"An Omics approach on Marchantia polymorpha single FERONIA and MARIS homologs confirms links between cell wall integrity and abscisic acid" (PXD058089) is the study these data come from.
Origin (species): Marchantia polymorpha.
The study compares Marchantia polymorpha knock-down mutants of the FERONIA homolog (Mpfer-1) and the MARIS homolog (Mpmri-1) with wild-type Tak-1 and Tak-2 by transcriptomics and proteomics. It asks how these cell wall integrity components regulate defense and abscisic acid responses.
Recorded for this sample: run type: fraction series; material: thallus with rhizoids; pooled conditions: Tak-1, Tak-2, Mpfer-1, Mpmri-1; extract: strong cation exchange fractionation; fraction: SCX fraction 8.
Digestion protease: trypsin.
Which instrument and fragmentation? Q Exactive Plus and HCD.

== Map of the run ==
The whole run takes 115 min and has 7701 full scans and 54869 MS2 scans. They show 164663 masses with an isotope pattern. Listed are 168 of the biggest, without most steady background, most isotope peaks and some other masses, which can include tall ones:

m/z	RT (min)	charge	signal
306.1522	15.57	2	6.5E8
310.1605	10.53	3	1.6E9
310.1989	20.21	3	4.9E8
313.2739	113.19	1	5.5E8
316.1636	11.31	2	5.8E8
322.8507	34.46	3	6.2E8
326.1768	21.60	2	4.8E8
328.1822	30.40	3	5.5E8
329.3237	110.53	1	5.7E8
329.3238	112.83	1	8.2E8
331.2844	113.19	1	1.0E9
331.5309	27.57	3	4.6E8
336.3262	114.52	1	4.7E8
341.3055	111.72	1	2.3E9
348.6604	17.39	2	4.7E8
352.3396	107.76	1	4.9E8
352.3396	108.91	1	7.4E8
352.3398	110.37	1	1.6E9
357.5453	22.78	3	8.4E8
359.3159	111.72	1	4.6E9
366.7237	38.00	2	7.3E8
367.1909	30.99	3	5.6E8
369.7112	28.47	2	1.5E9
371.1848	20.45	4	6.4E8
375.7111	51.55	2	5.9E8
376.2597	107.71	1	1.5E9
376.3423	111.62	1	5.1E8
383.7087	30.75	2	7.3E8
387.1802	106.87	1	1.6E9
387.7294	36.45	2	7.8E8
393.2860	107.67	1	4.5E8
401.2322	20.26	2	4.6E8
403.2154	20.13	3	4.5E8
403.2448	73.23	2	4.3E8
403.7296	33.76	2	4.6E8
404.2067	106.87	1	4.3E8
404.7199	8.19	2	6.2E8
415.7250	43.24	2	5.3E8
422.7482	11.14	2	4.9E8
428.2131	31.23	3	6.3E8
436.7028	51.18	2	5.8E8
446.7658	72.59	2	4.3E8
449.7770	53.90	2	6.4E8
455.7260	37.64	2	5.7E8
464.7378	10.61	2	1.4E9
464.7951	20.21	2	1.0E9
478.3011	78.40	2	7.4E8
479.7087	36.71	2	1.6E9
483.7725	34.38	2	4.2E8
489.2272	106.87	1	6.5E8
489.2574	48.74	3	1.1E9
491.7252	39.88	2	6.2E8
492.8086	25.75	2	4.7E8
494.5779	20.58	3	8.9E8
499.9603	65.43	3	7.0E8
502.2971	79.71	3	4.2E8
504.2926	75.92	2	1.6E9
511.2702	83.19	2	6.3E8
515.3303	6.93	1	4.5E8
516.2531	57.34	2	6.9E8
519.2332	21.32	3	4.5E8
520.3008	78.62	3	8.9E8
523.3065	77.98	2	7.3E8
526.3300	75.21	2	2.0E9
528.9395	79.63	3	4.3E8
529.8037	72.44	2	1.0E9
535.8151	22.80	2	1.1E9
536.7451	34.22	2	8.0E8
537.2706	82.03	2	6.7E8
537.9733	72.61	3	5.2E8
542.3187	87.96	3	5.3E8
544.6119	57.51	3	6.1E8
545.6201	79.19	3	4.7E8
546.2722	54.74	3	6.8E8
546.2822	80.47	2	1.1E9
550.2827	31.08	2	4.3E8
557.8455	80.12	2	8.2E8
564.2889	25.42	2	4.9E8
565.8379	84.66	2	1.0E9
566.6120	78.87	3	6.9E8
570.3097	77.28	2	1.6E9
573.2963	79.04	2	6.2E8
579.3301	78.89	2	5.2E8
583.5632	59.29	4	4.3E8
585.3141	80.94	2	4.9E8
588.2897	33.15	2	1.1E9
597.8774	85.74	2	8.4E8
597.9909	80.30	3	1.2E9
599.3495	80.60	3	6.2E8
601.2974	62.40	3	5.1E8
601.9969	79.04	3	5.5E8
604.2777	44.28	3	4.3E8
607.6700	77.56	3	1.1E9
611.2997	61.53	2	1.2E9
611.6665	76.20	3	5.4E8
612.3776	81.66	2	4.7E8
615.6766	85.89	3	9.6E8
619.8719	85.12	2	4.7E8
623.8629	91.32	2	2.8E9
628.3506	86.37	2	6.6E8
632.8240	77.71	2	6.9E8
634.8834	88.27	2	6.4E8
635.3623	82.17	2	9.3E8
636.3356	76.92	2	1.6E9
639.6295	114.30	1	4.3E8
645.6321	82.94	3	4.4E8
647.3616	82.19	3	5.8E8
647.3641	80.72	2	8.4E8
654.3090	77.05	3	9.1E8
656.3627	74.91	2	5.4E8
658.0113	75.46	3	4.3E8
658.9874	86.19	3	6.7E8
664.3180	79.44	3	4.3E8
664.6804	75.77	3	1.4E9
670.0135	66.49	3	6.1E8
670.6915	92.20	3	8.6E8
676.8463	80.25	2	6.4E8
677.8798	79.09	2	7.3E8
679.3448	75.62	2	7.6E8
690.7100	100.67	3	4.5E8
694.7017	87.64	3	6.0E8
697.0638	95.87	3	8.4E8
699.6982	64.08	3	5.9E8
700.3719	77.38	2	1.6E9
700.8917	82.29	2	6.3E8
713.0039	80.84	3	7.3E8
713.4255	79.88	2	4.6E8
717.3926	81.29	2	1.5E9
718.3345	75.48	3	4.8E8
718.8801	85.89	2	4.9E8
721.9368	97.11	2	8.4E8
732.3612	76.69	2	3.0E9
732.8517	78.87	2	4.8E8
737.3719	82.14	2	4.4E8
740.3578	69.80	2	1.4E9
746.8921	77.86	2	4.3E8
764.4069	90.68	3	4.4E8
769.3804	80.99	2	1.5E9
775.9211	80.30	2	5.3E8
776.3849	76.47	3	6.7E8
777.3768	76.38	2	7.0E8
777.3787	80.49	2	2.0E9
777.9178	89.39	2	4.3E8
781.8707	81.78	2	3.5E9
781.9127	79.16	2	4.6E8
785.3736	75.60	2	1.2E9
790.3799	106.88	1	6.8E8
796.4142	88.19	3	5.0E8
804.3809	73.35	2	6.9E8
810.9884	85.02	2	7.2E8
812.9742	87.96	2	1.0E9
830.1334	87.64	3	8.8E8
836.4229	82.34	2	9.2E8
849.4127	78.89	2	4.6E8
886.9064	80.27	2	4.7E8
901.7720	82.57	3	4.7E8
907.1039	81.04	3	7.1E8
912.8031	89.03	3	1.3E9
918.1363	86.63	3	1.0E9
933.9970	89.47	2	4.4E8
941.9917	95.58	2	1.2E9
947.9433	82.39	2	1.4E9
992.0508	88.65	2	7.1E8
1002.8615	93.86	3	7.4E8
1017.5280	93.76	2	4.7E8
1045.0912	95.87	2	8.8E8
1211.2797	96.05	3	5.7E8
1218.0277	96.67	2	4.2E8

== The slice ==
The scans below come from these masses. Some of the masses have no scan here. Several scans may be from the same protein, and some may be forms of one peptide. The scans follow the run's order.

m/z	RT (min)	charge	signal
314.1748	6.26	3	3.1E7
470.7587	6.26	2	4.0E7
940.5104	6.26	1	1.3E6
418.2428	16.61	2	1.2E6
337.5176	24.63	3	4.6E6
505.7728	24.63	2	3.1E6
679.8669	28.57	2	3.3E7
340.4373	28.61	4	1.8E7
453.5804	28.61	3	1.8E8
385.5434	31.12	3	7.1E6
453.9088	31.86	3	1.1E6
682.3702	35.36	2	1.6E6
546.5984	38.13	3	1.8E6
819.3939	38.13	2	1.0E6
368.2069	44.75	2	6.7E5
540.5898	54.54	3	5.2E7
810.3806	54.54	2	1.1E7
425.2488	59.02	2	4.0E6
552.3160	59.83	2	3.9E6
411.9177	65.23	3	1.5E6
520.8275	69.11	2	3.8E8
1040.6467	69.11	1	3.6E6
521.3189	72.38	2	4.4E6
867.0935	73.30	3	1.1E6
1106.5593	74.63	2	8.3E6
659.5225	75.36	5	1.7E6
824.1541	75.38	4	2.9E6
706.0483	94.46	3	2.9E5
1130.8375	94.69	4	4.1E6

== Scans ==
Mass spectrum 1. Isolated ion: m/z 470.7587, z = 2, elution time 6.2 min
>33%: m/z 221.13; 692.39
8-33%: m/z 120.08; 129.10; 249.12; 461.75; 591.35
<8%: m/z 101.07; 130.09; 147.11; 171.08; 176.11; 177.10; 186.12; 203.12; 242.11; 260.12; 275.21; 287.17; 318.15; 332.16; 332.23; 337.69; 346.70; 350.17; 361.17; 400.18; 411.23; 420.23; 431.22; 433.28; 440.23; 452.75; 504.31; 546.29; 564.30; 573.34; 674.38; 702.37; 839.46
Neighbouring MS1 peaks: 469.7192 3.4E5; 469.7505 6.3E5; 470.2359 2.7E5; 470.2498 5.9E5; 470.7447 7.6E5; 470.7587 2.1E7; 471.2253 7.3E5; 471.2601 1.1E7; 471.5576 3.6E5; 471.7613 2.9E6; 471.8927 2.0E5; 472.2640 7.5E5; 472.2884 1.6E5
Fragment assignments:
y1 147.11
y2 275.21
y3 332.23
y4 433.28
y5 504.31
y6 591.35
y7 692.39
y7 2+ 346.70
y8 839.46
y8 2+ 420.23
b2 249.12
b3 350.17
y1-H2O 129.10
y1-NH3 130.09
y6-H2O 573.34
y6-H2O 2+ 287.17
y7-H2O 674.38
y7-H2O 2+ 337.69
y8-H2O 2+ 411.23
b3-H2O 332.16
a2 221.13
precursor-H2O 2+ 461.75
int. GK 186.12
int. TSA-H2O 242.11
int. TSA 260.12
int. TSAT 361.17
immonium F 120.08
Top hit: TFTSATGKK (confidence 0.99)
Protein: 40S ribosomal protein S6 (Mp_4g01750, A0AAF6B5A0)

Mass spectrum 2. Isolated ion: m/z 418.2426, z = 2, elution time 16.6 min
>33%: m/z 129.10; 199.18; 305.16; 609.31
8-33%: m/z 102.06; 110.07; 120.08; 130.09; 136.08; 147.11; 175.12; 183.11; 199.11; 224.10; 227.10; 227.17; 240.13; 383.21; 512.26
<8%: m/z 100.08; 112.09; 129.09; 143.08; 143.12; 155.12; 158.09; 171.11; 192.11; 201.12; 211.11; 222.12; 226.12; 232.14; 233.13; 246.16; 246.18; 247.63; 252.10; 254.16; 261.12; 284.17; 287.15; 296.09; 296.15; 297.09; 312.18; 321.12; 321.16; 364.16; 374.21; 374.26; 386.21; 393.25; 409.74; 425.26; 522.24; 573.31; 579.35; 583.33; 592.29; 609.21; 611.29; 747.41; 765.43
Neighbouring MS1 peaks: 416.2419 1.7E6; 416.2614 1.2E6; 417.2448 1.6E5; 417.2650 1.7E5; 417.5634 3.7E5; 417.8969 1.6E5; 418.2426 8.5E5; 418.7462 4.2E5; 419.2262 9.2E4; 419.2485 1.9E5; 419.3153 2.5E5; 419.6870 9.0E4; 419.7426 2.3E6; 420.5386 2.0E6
Fragment assignments:
y1 175.12
y2 246.16
y3 383.21
y4 512.26
y5 609.31
y5 2+ 305.16
b2 227.17
y1-NH3 158.09
y4-H2O 2+ 247.63
y5-NH3 592.29
y5-H2O 2+ 296.15
a2 199.18
int. PE-CO 199.11
int. PE 227.10
int. PEH 364.16
immonium E 102.06
immonium H 110.07
immonium R-NH3 112.09
Top hit: LIPEHAR (confidence 0.99)
Protein: non-specific serine/threonine protein kinase (Mp_7g04170, A0AAF6BW00)

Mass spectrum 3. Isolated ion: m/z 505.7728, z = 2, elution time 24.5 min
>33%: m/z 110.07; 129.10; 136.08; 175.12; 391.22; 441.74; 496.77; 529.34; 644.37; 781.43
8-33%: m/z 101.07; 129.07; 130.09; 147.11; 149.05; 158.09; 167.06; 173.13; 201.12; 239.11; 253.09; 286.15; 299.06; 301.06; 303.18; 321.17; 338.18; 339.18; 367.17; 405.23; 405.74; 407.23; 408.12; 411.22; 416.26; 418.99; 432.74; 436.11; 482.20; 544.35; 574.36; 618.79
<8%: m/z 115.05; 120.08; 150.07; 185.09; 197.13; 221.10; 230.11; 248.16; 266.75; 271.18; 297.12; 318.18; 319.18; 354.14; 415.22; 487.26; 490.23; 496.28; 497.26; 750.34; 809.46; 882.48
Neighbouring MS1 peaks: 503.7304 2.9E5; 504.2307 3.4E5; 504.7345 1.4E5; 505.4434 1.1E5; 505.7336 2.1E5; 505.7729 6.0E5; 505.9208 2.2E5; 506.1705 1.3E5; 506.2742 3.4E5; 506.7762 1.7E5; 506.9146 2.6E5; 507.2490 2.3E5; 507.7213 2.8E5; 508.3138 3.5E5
Fragment assignments:
y1 175.12
y2 303.18
y3 416.26
y4 529.34
y5 644.37
y6 781.43
y6 2+ 391.22
y7 882.48
y7 2+ 441.74
b2 129.07
b3 230.11
b4 367.17
b5 482.20
y1-NH3 158.09
y2-NH3 286.15
y7-H2O 2+ 432.74
a2 101.07
a4 339.18
precursor-H2O 2+ 496.77
precursor-NH3 2+ 497.26
int. TH-H2O 221.10
int. TH 239.11
int. HD 253.09
int. THD 354.14
immonium H 110.07
Top hit: GATHDILQR (confidence 0.99)
Protein: non-specific serine/threonine protein kinase (Mp_7g04170, A0AAF6BW00)

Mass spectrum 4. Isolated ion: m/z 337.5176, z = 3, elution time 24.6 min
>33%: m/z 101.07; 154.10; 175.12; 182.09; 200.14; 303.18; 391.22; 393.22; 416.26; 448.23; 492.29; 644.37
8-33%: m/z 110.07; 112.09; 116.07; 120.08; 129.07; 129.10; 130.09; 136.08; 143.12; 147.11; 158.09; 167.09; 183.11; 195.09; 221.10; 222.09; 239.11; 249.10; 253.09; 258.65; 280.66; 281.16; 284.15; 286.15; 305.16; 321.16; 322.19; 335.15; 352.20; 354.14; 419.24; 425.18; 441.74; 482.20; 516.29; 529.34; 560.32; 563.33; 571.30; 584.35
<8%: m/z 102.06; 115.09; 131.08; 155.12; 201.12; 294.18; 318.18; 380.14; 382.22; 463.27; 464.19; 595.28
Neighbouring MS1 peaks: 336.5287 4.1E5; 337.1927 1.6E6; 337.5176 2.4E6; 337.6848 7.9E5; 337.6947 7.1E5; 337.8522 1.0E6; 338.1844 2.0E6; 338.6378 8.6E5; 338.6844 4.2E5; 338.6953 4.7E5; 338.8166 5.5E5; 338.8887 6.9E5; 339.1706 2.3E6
The same neutral mass as scan 3, at another charge and at about the same time. Shared peaks include that scan's b5, y1, y2, y3, y4, y5, y6 2+ and y7 2+.
Fragment assignments:
y1 175.12
y2 303.18
y3 416.26
y4 529.34
y5 644.37
y6 2+ 391.22
y7 2+ 441.74
b2 129.07
b5 482.20
b6 595.28
y1-NH3 158.09
y2-NH3 286.15
b5-H2O 464.19
a2 101.07
int. THD 354.14
int. ATHD 425.18
immonium H 110.07
immonium R-NH3 112.09
Top hit: GATHDILQR (confidence 0.99)
Protein: non-specific serine/threonine protein kinase (Mp_7g04170, A0AAF6BW00)

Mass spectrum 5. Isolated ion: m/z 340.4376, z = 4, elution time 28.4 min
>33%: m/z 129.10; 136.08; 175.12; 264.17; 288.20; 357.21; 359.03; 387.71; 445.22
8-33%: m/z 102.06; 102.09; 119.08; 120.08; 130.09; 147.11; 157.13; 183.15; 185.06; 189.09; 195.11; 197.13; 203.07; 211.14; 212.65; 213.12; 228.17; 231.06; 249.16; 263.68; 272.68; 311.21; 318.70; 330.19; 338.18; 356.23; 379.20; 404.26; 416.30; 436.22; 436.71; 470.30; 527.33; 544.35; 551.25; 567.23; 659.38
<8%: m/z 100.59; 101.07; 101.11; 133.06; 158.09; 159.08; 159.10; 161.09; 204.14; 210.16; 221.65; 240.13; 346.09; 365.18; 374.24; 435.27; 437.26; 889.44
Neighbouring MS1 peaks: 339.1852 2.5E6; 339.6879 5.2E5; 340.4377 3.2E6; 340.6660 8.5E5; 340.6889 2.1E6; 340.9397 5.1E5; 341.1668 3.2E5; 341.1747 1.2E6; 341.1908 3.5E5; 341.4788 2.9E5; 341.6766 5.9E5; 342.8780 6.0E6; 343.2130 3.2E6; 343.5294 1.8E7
Fragment assignments:
y1 175.12
y2 288.20
y3 416.30
y4 544.35
y4 2+ 272.68
y5 659.38
y5 2+ 330.19
y6 2+ 387.71
y7 889.44
y7 2+ 445.22
b2 228.17
b3 357.21
b4 470.30
y1-NH3 158.09
y4-NH3 527.33
y4-NH3 2+ 264.17
y6-NH3 2+ 379.20
y7-H2O 2+ 436.22
y7-NH3 2+ 436.71
b2-H2O 210.16
b2-NH3 211.14
a1 101.11
int. DD-CO 203.07
int. DD 231.06
int. DDD 346.09
immonium Q 101.07
immonium E 102.06
Top hit: KVEIDDDQKLR (confidence 0.99)
Protein: 40S ribosomal protein S6 (Mp_4g01750, A0AAF6B5A0)

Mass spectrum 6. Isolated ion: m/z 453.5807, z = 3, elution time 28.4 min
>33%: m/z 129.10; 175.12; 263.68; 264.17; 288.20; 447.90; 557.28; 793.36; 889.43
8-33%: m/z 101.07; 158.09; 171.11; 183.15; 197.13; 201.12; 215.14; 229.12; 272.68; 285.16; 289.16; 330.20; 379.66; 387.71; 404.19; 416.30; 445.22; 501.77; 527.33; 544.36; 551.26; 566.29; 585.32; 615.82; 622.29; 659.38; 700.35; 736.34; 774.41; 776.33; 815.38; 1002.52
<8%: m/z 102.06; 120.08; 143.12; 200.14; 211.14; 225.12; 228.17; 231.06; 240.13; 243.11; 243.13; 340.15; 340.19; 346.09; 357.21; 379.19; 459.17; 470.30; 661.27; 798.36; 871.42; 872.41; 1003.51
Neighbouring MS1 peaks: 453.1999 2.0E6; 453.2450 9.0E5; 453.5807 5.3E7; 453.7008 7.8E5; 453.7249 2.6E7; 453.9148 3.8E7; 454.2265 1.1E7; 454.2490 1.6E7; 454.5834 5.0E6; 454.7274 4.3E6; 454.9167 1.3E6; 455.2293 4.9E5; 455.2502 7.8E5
The same neutral mass as scan 5, in a different charge state and at about the same time. Shared peaks include that scan's y3, y4, y4 2+, y5, y5 2+, y6 2+, y7 and y7 2+.
Fragment assignments:
y1 175.12
y2 288.20
y3 416.30
y4 544.36
y4 2+ 272.68
y5 659.38
y5 2+ 330.20
y6 774.41
y6 2+ 387.71
y7 889.43
y7 2+ 445.22
y8 1002.52
y8 2+ 501.77
y9 2+ 566.29
y10 2+ 615.82
b2 228.17
b3 357.21
b4 470.30
b5 585.32
b6 700.35
b7 815.38
y1-NH3 158.09
y3-NH3 2+ 200.14
y4-NH3 527.33
y4-NH3 2+ 264.17
y6-NH3 2+ 379.19
y7-H2O 871.42
y7-NH3 872.41
y9-H2O 2+ 557.28
b2-NH3 211.14
b3-NH3 340.19
b7-NH3 798.36
precursor-NH3 3+ 447.90
int. VE-CO 201.12
int. EI-CO 215.14
int. EI-H2O 225.12
int. VE 229.12
int. DD 231.06
int. EI 243.13
int. DDD 346.09
int. IDDD 459.17
immonium Q 101.07
immonium E 102.06
Top hit: KVEIDDDQKLR (confidence 0.99)
Protein: 40S ribosomal protein S6 (Mp_4g01750, A0AAF6B5A0)
Another precursor seems to contribute: IGNAFDNR (2+, m/z 453.72): b2 171.11, b3 285.16, y2 289.16, y3 404.19, y4 551.26, y5 622.29, y6 736.34, y7 793.36

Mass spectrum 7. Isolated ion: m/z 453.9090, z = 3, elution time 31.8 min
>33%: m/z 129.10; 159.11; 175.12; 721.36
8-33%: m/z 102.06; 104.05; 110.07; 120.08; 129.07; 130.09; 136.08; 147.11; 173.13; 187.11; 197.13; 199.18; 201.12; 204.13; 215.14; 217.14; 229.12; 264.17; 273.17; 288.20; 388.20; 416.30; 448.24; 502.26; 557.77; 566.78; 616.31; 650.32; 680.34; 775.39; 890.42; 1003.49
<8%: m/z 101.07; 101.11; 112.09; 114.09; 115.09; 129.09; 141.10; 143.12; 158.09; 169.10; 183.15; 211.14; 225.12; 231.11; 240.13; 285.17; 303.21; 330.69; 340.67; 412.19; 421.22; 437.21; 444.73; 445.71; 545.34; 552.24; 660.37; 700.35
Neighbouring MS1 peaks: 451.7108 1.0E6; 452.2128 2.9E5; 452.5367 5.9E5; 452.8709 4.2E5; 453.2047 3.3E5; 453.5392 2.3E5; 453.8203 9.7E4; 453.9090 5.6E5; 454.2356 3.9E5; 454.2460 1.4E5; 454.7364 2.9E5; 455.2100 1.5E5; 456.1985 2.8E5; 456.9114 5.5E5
Against scan 5, this peptide measures about 0.98 Da heavier. Recurring here: scan 5's y1, y2 and y3. Moved by the same mass, divided by the ion's charge: that scan's y4 to 545.34, y4 2+ to 273.17, y5 to 660.37, y5 2+ to 330.69, y6 2+ to 388.20.
Fragment assignments:
y1 175.12
y2 288.20
y3 416.30
y4 545.34
y4 2+ 273.17
y5 660.37
y5 2+ 330.69
y6 775.39
y6 2+ 388.20
y7 890.42
y7 2+ 445.71
y8 1003.49
y8 2+ 502.26
y9 2+ 566.78
y10 2+ 616.31
b6 700.35
y1-NH3 158.09
y7-NH3 2+ 437.21
y9-H2O 2+ 557.77
b2-NH3 211.14
a1 101.11
precursor-NH3 3+ 448.24
immonium E 102.06
immonium R-NH3 112.09
Top hit: KVEIDDDQ(deam)KLR (confidence 0.99)
Protein: 40S ribosomal protein S6 (Mp_4g01750, A0AAF6B5A0)

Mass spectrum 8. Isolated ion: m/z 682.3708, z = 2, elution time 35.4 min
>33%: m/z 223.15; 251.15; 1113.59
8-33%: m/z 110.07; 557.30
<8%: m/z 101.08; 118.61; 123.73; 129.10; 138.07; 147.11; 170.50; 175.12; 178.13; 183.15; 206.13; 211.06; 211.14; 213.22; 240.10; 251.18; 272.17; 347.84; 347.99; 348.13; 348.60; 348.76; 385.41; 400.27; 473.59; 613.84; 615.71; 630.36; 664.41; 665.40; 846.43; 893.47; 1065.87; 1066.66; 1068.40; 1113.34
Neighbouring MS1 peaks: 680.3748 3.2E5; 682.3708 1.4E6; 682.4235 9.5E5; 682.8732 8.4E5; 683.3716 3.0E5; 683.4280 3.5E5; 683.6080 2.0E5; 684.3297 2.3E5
Fragment assignments:
y1 175.12
y2 272.17
y3 400.27
y5 630.36
y7 846.43
y10 1113.59
y10 2+ 557.30
y11 2+ 613.84
b2 251.15
a2 223.15
int. LP-CO 183.15
int. LP 211.14
immonium H 110.07
Top hit: HLPGLTDTEKPR (confidence 0.99)
Protein: 40S ribosomal protein S6 (Mp_4g01750, A0AAF6B5A0)

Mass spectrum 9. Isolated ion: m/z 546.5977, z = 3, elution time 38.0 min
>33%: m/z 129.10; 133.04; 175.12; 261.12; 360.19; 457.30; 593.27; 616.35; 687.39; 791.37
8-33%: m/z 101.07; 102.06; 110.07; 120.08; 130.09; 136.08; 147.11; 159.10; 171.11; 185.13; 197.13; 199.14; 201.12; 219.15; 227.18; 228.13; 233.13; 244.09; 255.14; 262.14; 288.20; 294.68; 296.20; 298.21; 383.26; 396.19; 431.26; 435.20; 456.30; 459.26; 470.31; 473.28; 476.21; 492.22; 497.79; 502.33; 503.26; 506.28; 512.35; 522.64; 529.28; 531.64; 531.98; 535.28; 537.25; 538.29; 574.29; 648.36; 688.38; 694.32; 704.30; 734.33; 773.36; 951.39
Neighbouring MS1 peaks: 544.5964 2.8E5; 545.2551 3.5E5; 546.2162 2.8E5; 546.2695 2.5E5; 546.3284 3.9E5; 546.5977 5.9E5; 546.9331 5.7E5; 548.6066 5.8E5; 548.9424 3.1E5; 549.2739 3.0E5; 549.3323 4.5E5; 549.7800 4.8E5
Fragment assignments:
y1 147.11
y3 435.20
y4 492.22
y5 593.27
y6 694.32
y7 791.37
y7 2+ 396.19
y8 951.39
y8 2+ 476.21
b4 503.26
b5 616.35
b6 687.39
y1-H2O 129.10
y1-NH3 130.09
y7-H2O 773.36
immonium Q 101.07
immonium C(cam) 133.04
Top hit: M(ox)KLNIAC(cam)PTTGC(cam)QK (confidence 0.99)
Protein: 40S ribosomal protein S6 (Mp_4g01750, A0AAF6B5A0)

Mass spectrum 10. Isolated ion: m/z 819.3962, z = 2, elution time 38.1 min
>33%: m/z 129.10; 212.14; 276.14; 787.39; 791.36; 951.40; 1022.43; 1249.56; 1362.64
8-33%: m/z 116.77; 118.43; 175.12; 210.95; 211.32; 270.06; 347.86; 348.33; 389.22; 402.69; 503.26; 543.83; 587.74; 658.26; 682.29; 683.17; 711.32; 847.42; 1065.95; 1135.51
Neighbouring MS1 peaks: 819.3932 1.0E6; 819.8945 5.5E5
The same neutral mass as scan 9, in a different charge state and at about the same time. The peaks in common include that scan's b4, y7 and y8.
Fragment assignments:
y7 791.36
y8 951.40
y9 1022.43
y10 1135.51
y11 1249.56
y12 1362.64
b2 276.14
b3 389.22
b4 503.26
b7 847.42
y1-H2O 129.10
b2-CH4SO 212.14
Top hit: M(ox)KLNIAC(cam)PTTGC(cam)QK (confidence 0.90)
Protein: 40S ribosomal protein S6 (Mp_4g01750, A0AAF6B5A0)

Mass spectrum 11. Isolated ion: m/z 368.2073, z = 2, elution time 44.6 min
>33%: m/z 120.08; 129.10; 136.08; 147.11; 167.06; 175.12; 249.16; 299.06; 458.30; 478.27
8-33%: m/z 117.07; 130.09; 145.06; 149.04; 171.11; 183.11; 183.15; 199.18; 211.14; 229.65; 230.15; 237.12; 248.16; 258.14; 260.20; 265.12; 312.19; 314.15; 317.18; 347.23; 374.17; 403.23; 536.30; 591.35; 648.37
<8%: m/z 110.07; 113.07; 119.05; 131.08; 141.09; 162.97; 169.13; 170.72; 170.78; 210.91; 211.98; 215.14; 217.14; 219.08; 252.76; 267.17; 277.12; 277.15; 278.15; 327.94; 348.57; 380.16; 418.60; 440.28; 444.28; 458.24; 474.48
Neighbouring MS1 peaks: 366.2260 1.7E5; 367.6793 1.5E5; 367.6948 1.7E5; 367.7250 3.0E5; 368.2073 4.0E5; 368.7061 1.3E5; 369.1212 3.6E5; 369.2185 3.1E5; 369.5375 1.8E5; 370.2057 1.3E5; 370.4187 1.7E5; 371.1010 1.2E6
Fragment assignments:
y1 147.11
y2 260.20
y3 347.23
y4 478.27
y5 591.35
y6 648.37
b2 145.06
b3 258.14
y1-H2O 129.10
y1-NH3 130.09
a2 117.07
a3 230.15
Top hit: SGLMSLK (confidence 0.99)
Protein: Terpene synthase (Mp_4g10600, A0AAF6B8I1)

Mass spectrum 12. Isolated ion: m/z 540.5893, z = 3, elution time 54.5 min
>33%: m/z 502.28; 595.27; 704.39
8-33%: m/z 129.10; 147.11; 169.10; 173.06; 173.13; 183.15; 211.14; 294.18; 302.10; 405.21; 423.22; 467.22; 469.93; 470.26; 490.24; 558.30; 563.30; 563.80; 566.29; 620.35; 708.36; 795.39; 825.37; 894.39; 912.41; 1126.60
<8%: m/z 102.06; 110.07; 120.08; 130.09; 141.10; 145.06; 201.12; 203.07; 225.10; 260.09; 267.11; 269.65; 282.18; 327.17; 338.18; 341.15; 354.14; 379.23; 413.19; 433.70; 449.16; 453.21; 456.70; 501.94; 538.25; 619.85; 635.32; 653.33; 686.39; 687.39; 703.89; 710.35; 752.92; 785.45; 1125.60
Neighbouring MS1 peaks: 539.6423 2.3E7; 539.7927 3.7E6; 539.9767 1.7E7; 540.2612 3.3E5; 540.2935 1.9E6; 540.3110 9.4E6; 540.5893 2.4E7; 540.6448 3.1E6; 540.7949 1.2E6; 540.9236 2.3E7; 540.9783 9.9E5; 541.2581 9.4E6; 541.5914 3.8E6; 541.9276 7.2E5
Fragment assignments:
y1 147.11
y2 294.18
y3 423.22
y4 538.25
y5 595.27
y6 708.36
y7 795.39
b2 201.12
b3 338.18
b4 467.22
b5 566.29
b6 653.33
b6 2+ 327.17
b7 710.35
b8 825.37
b8 2+ 413.19
b9 912.41
b9 2+ 456.70
y1-H2O 129.10
y1-NH3 130.09
y3-H2O 405.21
b6-H2O 635.32
b9-H2O 894.39
a2 173.13
int. SG 145.06
int. GD 173.06
int. DS 203.07
int. SH 225.10
int. SGD 260.09
int. HE 267.11
int. GDE 302.10
int. SHE 354.14
int. SHEV 453.21
immonium E 102.06
immonium H 110.07
immonium F 120.08
Top hit: LSHEVSGDSLGDEFK (confidence 0.99)
Protein: 40S ribosomal protein S6 (Mp_4g01750, A0AAF6B5A0)
Another precursor seems to contribute: LPPALPDQVKPGQTR (3+, m/z 539.64): b2 211.14, b4 379.23, y5 558.30, y6 686.39, y10 1125.60

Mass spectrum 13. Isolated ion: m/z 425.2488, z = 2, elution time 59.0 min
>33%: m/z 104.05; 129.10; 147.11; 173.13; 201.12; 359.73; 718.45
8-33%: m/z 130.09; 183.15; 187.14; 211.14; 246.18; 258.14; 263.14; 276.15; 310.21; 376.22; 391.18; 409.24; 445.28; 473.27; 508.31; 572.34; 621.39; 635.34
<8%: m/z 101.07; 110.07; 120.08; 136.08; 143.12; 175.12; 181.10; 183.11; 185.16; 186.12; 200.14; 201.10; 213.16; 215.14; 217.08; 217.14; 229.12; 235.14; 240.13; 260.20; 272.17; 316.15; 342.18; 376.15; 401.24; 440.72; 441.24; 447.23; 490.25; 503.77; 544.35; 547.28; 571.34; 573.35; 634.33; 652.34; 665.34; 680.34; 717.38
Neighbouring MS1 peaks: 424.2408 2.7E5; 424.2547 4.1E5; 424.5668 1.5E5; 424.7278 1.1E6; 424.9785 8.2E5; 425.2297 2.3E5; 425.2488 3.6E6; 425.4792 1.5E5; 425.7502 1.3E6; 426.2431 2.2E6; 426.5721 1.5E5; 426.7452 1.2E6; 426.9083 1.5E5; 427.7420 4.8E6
Fragment assignments:
y1 147.11
y2 246.18
y3 409.24
y4 508.31
y5 621.39
y6 718.45
y6 2+ 359.73
b3 342.18
y1-H2O 129.10
y1-NH3 130.09
a2 201.10
int. PL-CO 183.15
int. LV-CO 185.16
int. PL 211.14
int. LV 213.16
int. VY-CO 235.14
int. VY 263.14
int. PLV 310.21
int. LVY 376.22
int. PLVY 473.27
int. PLVYV 572.34
immonium M 104.05
immonium Y 136.08
Top hit: MPLVYVK (confidence 0.99)
Protein: non-specific serine/threonine protein kinase (Mp_7g04170, A0AAF6BW00)

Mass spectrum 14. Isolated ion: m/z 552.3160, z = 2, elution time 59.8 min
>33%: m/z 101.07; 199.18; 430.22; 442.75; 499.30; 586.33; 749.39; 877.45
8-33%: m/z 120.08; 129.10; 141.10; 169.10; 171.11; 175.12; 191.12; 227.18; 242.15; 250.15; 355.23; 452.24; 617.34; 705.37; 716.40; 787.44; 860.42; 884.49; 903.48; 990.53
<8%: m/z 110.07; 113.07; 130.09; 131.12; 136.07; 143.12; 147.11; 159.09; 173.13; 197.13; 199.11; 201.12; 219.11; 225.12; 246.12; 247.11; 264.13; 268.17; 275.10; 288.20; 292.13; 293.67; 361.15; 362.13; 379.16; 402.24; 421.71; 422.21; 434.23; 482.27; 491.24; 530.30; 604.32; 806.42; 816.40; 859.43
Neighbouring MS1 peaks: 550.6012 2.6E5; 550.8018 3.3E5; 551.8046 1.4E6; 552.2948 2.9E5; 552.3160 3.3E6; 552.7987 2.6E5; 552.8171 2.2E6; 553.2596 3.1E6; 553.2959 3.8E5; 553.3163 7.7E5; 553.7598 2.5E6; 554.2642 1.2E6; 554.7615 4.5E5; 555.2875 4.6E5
Fragment assignments:
y1 175.12
y2 288.20
y3 402.24
y4 499.30
y4 2+ 250.15
y5 586.33
y5 2+ 293.67
y6 749.39
y7 877.45
y8 990.53
b2 227.18
b3 355.23
y4-NH3 482.27
y7-H2O 859.43
y7-NH3 860.42
y7-H2O 2+ 430.22
a2 199.18
int. LQ 242.15
int. QY-CO 264.13
int. QY 292.13
int. QYS-H2O 361.15
int. QYS 379.16
immonium Q 101.07
immonium Y 136.07
Top hit: LLQYSPNLR (confidence 0.99)
Protein: non-specific serine/threonine protein kinase (Mp_7g04170, A0AAF6BW00)

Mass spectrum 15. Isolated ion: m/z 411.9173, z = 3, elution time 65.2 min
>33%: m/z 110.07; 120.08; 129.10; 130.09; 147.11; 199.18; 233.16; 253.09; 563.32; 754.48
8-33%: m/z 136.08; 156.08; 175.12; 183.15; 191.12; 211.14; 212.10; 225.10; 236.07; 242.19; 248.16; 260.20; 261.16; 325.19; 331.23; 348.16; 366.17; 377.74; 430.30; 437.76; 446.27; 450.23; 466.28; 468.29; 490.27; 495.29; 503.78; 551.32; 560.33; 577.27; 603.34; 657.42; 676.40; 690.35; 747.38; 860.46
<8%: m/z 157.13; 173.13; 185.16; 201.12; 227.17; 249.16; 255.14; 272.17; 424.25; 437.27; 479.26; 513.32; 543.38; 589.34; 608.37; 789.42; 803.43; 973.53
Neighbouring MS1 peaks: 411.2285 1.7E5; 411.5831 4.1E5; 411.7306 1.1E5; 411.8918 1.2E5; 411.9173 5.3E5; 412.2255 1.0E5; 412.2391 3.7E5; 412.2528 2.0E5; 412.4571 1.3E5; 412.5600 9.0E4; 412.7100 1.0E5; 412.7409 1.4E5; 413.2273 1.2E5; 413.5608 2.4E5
Fragment assignments:
y1 147.11
y2 260.20
y3 331.23
y4 430.30
y5 543.38
y6 657.42
y7 754.48
y7 2+ 377.74
y8 2+ 446.27
y9 2+ 503.78
y10 2+ 560.33
b2 227.17
b4 479.26
b6 690.35
b7 803.43
b9 973.53
y1-H2O 129.10
y1-NH3 130.09
y2-H2O 242.19
y8-NH3 2+ 437.76
y10-H2O 2+ 551.32
a2 199.18
int. PN 212.10
int. DH-CO 225.10
int. DH 253.09
int. PNI 325.19
int. LDH 366.17
int. PNIV 424.25
int. PNIVA 495.29
int. PNIVAL 608.37
immonium H 110.07
Top hit: LLDHPNIVALK with an M+1 precursor (confidence 0.99)
Protein: non-specific serine/threonine protein kinase (Mp_7g04170, A0AAF6BW00)

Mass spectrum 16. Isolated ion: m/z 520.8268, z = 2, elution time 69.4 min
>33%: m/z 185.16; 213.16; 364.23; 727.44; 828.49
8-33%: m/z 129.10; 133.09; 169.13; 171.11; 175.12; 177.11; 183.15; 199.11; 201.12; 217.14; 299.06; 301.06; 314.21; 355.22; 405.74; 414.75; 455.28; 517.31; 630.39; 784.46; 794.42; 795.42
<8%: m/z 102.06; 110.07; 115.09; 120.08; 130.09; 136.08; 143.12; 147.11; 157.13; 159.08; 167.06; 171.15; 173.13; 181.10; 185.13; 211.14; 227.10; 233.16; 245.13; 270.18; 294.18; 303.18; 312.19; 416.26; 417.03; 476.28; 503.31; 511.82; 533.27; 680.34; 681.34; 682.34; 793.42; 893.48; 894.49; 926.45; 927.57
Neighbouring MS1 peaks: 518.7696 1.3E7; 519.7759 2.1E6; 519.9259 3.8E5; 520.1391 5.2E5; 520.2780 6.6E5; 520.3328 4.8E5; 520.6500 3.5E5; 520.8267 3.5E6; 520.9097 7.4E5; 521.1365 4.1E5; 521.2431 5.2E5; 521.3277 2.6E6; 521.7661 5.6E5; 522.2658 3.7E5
Fragment assignments:
y1 175.12
y2 303.18
y3 416.26
y4 517.31
y5 630.39
y6 727.44
y6 2+ 364.23
y7 828.49
y7 2+ 414.75
b2 213.16
b3 314.21
y6-H2O 2+ 355.22
y7-H2O 2+ 405.74
y8-H2O 2+ 455.28
a2 185.16
precursor-H2O 2+ 511.82
int. TP-CO 171.11
int. VT-CO 173.13
int. TP-H2O 181.10
int. PL-CO 183.15
int. TP 199.11
int. VT 201.12
int. PL 211.14
int. TPL-H2O 294.18
int. TPL 312.19
Top hit: LVTPLTLQR (confidence 0.99)
Protein: 40S ribosomal protein S6 (Mp_4g01750, A0AAF6B5A0)

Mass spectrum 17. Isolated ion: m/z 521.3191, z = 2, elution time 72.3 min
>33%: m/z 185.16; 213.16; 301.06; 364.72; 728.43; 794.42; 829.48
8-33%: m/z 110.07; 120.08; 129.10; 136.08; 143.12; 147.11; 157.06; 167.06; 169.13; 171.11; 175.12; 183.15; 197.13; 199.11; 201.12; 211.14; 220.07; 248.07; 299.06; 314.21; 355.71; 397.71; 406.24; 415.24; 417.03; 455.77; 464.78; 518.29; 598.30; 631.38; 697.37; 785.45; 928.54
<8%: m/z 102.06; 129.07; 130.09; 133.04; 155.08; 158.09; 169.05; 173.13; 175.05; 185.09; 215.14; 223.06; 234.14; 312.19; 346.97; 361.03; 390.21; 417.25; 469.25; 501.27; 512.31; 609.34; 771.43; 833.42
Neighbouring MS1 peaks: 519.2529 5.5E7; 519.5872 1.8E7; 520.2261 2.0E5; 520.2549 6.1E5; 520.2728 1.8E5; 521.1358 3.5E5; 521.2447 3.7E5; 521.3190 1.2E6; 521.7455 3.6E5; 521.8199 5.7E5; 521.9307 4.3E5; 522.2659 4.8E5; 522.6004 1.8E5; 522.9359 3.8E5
Compared with scan 16, the neutral mass is about 0.98 Da heavier. The peaks in common include that scan's b2, b3 and y1. Shifted by that mass, divided by the ion's charge: that scan's y4 to 518.29, y5 to 631.38, y6 to 728.43, y6 2+ to 364.72, y7 to 829.48.
Fragment assignments:
y1 175.12
y4 518.29
y5 631.38
y6 728.43
y6 2+ 364.72
y7 829.48
y7 2+ 415.24
y8 928.54
y8 2+ 464.78
b2 213.16
b3 314.21
y1-NH3 158.09
y4-NH3 501.27
y6-H2O 2+ 355.71
y7-H2O 2+ 406.24
y8-H2O 2+ 455.77
a2 185.16
precursor-H2O 2+ 512.31
int. TP-CO 171.11
int. VT-CO 173.13
int. PL-CO 183.15
int. LT-H2O 197.13
int. TP 199.11
int. VT 201.12
int. PL 211.14
int. LT 215.14
int. TPL 312.19
Top hit: LVTPLTLQ(deam)R (confidence 0.98)
Protein: 40S ribosomal protein S6 (Mp_4g01750, A0AAF6B5A0)

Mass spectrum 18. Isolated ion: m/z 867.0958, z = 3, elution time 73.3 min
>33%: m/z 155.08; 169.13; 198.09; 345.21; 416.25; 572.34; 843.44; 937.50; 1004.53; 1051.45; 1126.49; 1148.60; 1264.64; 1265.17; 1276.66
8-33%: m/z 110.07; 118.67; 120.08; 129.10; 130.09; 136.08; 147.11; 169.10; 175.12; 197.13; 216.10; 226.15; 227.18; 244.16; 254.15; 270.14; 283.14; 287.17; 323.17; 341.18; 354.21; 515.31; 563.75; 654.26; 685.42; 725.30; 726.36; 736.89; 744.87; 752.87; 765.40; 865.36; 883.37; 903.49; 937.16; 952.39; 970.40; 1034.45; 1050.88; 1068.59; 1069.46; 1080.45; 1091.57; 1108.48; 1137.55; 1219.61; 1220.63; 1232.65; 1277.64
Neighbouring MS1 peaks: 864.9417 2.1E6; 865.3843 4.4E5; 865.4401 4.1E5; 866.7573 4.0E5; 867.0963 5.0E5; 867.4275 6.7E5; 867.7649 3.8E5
Fragment assignments:
y1 147.11
y3 345.21
y4 416.25
y5 515.31
y6 572.34
y7 685.42
y9 903.49
y10 1004.53
y11 1091.57
y12 1148.60
y13 1219.61
y14 1276.66
y16 2+ 736.89
y17 2+ 765.40
y21 2+ 937.50
b6 654.26
b7 725.30
b9 883.37
b10 970.40
b11 1069.46
b12 1126.49
b12 2+ 563.75
y1-H2O 129.10
y1-NH3 130.09
b9-H2O 865.36
b10-H2O 952.39
b11-H2O 1051.45
b12-H2O 1108.48
int. GP 155.08
int. AP 169.10
int. PV-CO 169.13
int. PV 197.13
int. AGS-H2O 198.09
int. AGS 216.10
int. VGP 254.15
int. APT 270.14
int. SVGP 341.18
immonium H 110.07
Top hit: GAEQHMASASVGPVGAGSTSMLGVAPTK with an M+1 precursor (confidence 0.99)
Protein: non-specific serine/threonine protein kinase (Mp_7g04170, A0AAF6BW00)

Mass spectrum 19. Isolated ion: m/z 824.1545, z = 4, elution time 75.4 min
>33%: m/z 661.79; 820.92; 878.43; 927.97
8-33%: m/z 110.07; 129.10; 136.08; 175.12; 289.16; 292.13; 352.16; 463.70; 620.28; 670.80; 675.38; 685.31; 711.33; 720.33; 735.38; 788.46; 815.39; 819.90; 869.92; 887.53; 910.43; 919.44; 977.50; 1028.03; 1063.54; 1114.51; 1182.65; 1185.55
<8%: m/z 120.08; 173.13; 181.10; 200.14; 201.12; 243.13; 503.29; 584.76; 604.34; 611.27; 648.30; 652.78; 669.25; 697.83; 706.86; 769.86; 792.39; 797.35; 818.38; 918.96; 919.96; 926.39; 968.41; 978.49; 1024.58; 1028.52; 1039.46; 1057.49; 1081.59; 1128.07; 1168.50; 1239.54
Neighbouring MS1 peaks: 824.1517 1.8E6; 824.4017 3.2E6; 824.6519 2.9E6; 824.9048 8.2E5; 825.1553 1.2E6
Fragment assignments:
y1 175.12
y3 289.16
y5 503.29
y6 604.34
y7 675.38
y8 788.46
y9 887.53
y10 1024.58
y12 1182.65
y15 2+ 735.38
y17 2+ 820.92
y18 2+ 878.43
y19 2+ 927.97
y20 2+ 977.50
y21 2+ 1028.03
y22 2+ 1063.54
y23 2+ 1128.07
b3 352.16
b6 669.25
b8 926.39
b8 2+ 463.70
b9 1039.46
b10 1168.50
b10 2+ 584.76
b11 1239.54
b11 2+ 620.28
b12 2+ 670.80
b13 2+ 720.33
b14 2+ 769.86
y18-NH3 2+ 869.92
y19-H2O 2+ 918.96
b11-H2O 2+ 611.27
b12-H2O 2+ 661.79
b13-H2O 2+ 711.33
b15-H2O 2+ 818.38
int. TV-CO 173.13
int. TV 201.12
int. EI 243.13
immonium H 110.07
Top hit: VDHSDDKEIEATVVDGNGTETGHVIATTIGGR (confidence 0.99)
Protein: non-specific serine/threonine protein kinase (Mp_7g04170, A0AAF6BW00)
Another precursor seems to contribute: GLYQAGFSEDQIYR (2+, m/z 823.89): y7 910.43, y8 1057.49, y9 1114.51, y10 1185.55

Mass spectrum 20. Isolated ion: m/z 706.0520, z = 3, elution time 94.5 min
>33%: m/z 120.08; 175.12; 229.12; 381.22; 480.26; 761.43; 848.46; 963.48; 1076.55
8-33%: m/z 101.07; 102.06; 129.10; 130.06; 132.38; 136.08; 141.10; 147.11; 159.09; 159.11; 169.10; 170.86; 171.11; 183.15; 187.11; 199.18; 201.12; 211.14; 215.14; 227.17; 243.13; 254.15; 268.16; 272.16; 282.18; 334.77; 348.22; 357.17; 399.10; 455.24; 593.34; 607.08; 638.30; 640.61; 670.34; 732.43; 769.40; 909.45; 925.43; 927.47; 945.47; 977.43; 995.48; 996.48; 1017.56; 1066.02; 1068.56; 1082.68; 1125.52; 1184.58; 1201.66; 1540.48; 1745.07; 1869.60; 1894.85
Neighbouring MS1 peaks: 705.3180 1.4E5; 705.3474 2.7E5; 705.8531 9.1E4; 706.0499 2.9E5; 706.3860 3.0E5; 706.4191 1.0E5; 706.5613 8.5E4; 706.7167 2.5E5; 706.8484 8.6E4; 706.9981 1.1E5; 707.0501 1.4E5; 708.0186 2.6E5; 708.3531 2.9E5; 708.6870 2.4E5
Fragment assignments:
y1 175.12
y4 480.26
y5 593.34
y7 761.43
y7 2+ 381.22
y8 848.46
y9 963.48
y10 1076.55
b2 243.13
b6 670.34
b7 769.40
b9 927.47
y9-H2O 945.47
b9-H2O 909.45
a2 215.14
int. PA-CO 141.10
int. PA 169.10
int. GL 171.11
int. IL-CO 199.18
int. LD-CO 201.12
int. IL 227.17
int. LD 229.12
int. GTI-H2O 254.15
int. GTI 272.16
int. PAI 282.18
immonium Q 101.07
immonium E 102.06
immonium F 120.08
Top hit: LEQEGLVGTILDSPAIGTFR (confidence 0.90)
Protein: non-specific serine/threonine protein kinase (Mp_7g04170, A0AAF6BW00)

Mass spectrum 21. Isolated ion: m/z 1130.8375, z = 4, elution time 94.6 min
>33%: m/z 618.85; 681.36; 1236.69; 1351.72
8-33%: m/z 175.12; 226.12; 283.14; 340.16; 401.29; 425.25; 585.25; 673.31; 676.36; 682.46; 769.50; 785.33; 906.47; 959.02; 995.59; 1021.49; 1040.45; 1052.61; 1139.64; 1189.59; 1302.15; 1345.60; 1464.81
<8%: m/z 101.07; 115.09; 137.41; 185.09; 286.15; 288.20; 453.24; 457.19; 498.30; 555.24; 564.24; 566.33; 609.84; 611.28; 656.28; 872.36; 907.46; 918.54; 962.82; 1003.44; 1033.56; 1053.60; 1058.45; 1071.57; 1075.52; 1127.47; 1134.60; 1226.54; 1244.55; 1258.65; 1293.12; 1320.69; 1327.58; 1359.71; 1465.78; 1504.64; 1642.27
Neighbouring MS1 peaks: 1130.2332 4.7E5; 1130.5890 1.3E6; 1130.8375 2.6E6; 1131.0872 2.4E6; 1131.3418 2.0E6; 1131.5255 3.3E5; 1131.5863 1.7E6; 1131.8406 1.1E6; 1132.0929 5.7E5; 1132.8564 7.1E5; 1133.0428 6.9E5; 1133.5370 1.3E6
Fragment assignments: nothing assigned
Top hit: no reliable match

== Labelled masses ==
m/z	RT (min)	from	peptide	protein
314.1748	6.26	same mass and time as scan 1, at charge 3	TFTSATGKK	40S ribosomal protein S6 (A0AAF6B5A0)
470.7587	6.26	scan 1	TFTSATGKK	40S ribosomal protein S6 (A0AAF6B5A0)
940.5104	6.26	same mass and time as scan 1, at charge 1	TFTSATGKK	40S ribosomal protein S6 (A0AAF6B5A0)
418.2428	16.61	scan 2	LIPEHAR	non-specific serine/threonine protein kinase (A0AAF6BW00)
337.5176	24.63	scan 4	GATHDILQR	non-specific serine/threonine protein kinase (A0AAF6BW00)
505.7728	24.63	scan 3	GATHDILQR	non-specific serine/threonine protein kinase (A0AAF6BW00)
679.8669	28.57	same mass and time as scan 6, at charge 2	KVEIDDDQKLR	40S ribosomal protein S6 (A0AAF6B5A0)
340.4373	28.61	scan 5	KVEIDDDQKLR	40S ribosomal protein S6 (A0AAF6B5A0)
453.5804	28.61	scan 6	KVEIDDDQKLR	40S ribosomal protein S6 (A0AAF6B5A0)
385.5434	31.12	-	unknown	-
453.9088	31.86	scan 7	KVEIDDDQ(deam)KLR	40S ribosomal protein S6 (A0AAF6B5A0)
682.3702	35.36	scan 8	HLPGLTDTEKPR	40S ribosomal protein S6 (A0AAF6B5A0)
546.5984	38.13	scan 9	M(ox)KLNIAC(cam)PTTGC(cam)QK	40S ribosomal protein S6 (A0AAF6B5A0)
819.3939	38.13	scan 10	M(ox)KLNIAC(cam)PTTGC(cam)QK	40S ribosomal protein S6 (A0AAF6B5A0)
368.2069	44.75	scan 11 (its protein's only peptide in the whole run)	SGLMSLK	Terpene synthase (A0AAF6B8I1) (rests on one peptide)
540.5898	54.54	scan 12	LSHEVSGDSLGDEFK	40S ribosomal protein S6 (A0AAF6B5A0)
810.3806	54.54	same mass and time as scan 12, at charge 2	LSHEVSGDSLGDEFK	40S ribosomal protein S6 (A0AAF6B5A0)
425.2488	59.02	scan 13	MPLVYVK	non-specific serine/threonine protein kinase (A0AAF6BW00)
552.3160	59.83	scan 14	LLQYSPNLR	non-specific serine/threonine protein kinase (A0AAF6BW00)
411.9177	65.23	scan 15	LLDHPNIVALK with an M+1 precursor	non-specific serine/threonine protein kinase (A0AAF6BW00)
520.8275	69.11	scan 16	LVTPLTLQR	40S ribosomal protein S6 (A0AAF6B5A0)
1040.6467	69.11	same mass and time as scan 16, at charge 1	LVTPLTLQR	40S ribosomal protein S6 (A0AAF6B5A0)
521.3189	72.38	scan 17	LVTPLTLQ(deam)R	40S ribosomal protein S6 (A0AAF6B5A0)
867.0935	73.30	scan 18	GAEQHMASASVGPVGAGSTSMLGVAPTK with an M+1 precursor	non-specific serine/threonine protein kinase (A0AAF6BW00)
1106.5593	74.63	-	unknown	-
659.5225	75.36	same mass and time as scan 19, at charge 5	VDHSDDKEIEATVVDGNGTETGHVIATTIGGR	non-specific serine/threonine protein kinase (A0AAF6BW00)
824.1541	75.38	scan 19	VDHSDDKEIEATVVDGNGTETGHVIATTIGGR	non-specific serine/threonine protein kinase (A0AAF6BW00)
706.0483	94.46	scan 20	LEQEGLVGTILDSPAIGTFR	non-specific serine/threonine protein kinase (A0AAF6BW00)
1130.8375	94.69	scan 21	unknown	-

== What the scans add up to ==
- Scans 1, 5, 6, 7, 8, 9, 10, 12, 16 and 17: 6 peptides of 40S ribosomal protein S6 (Mp_4g01750, A0AAF6B5A0). These scans cover residues 1-25, 32-46, 122-133, 165-173 and 183-191 of its 248 residues.
- Scans 2, 3, 4, 13, 14, 15, 18, 19 and 20: 8 peptides of non-specific serine/threonine protein kinase (Mp_7g04170, A0AAF6BW00). These scans cover residues 31-78, 101-132, 189-199, 238-244, 406-414 and 455-470 of its 478 residues.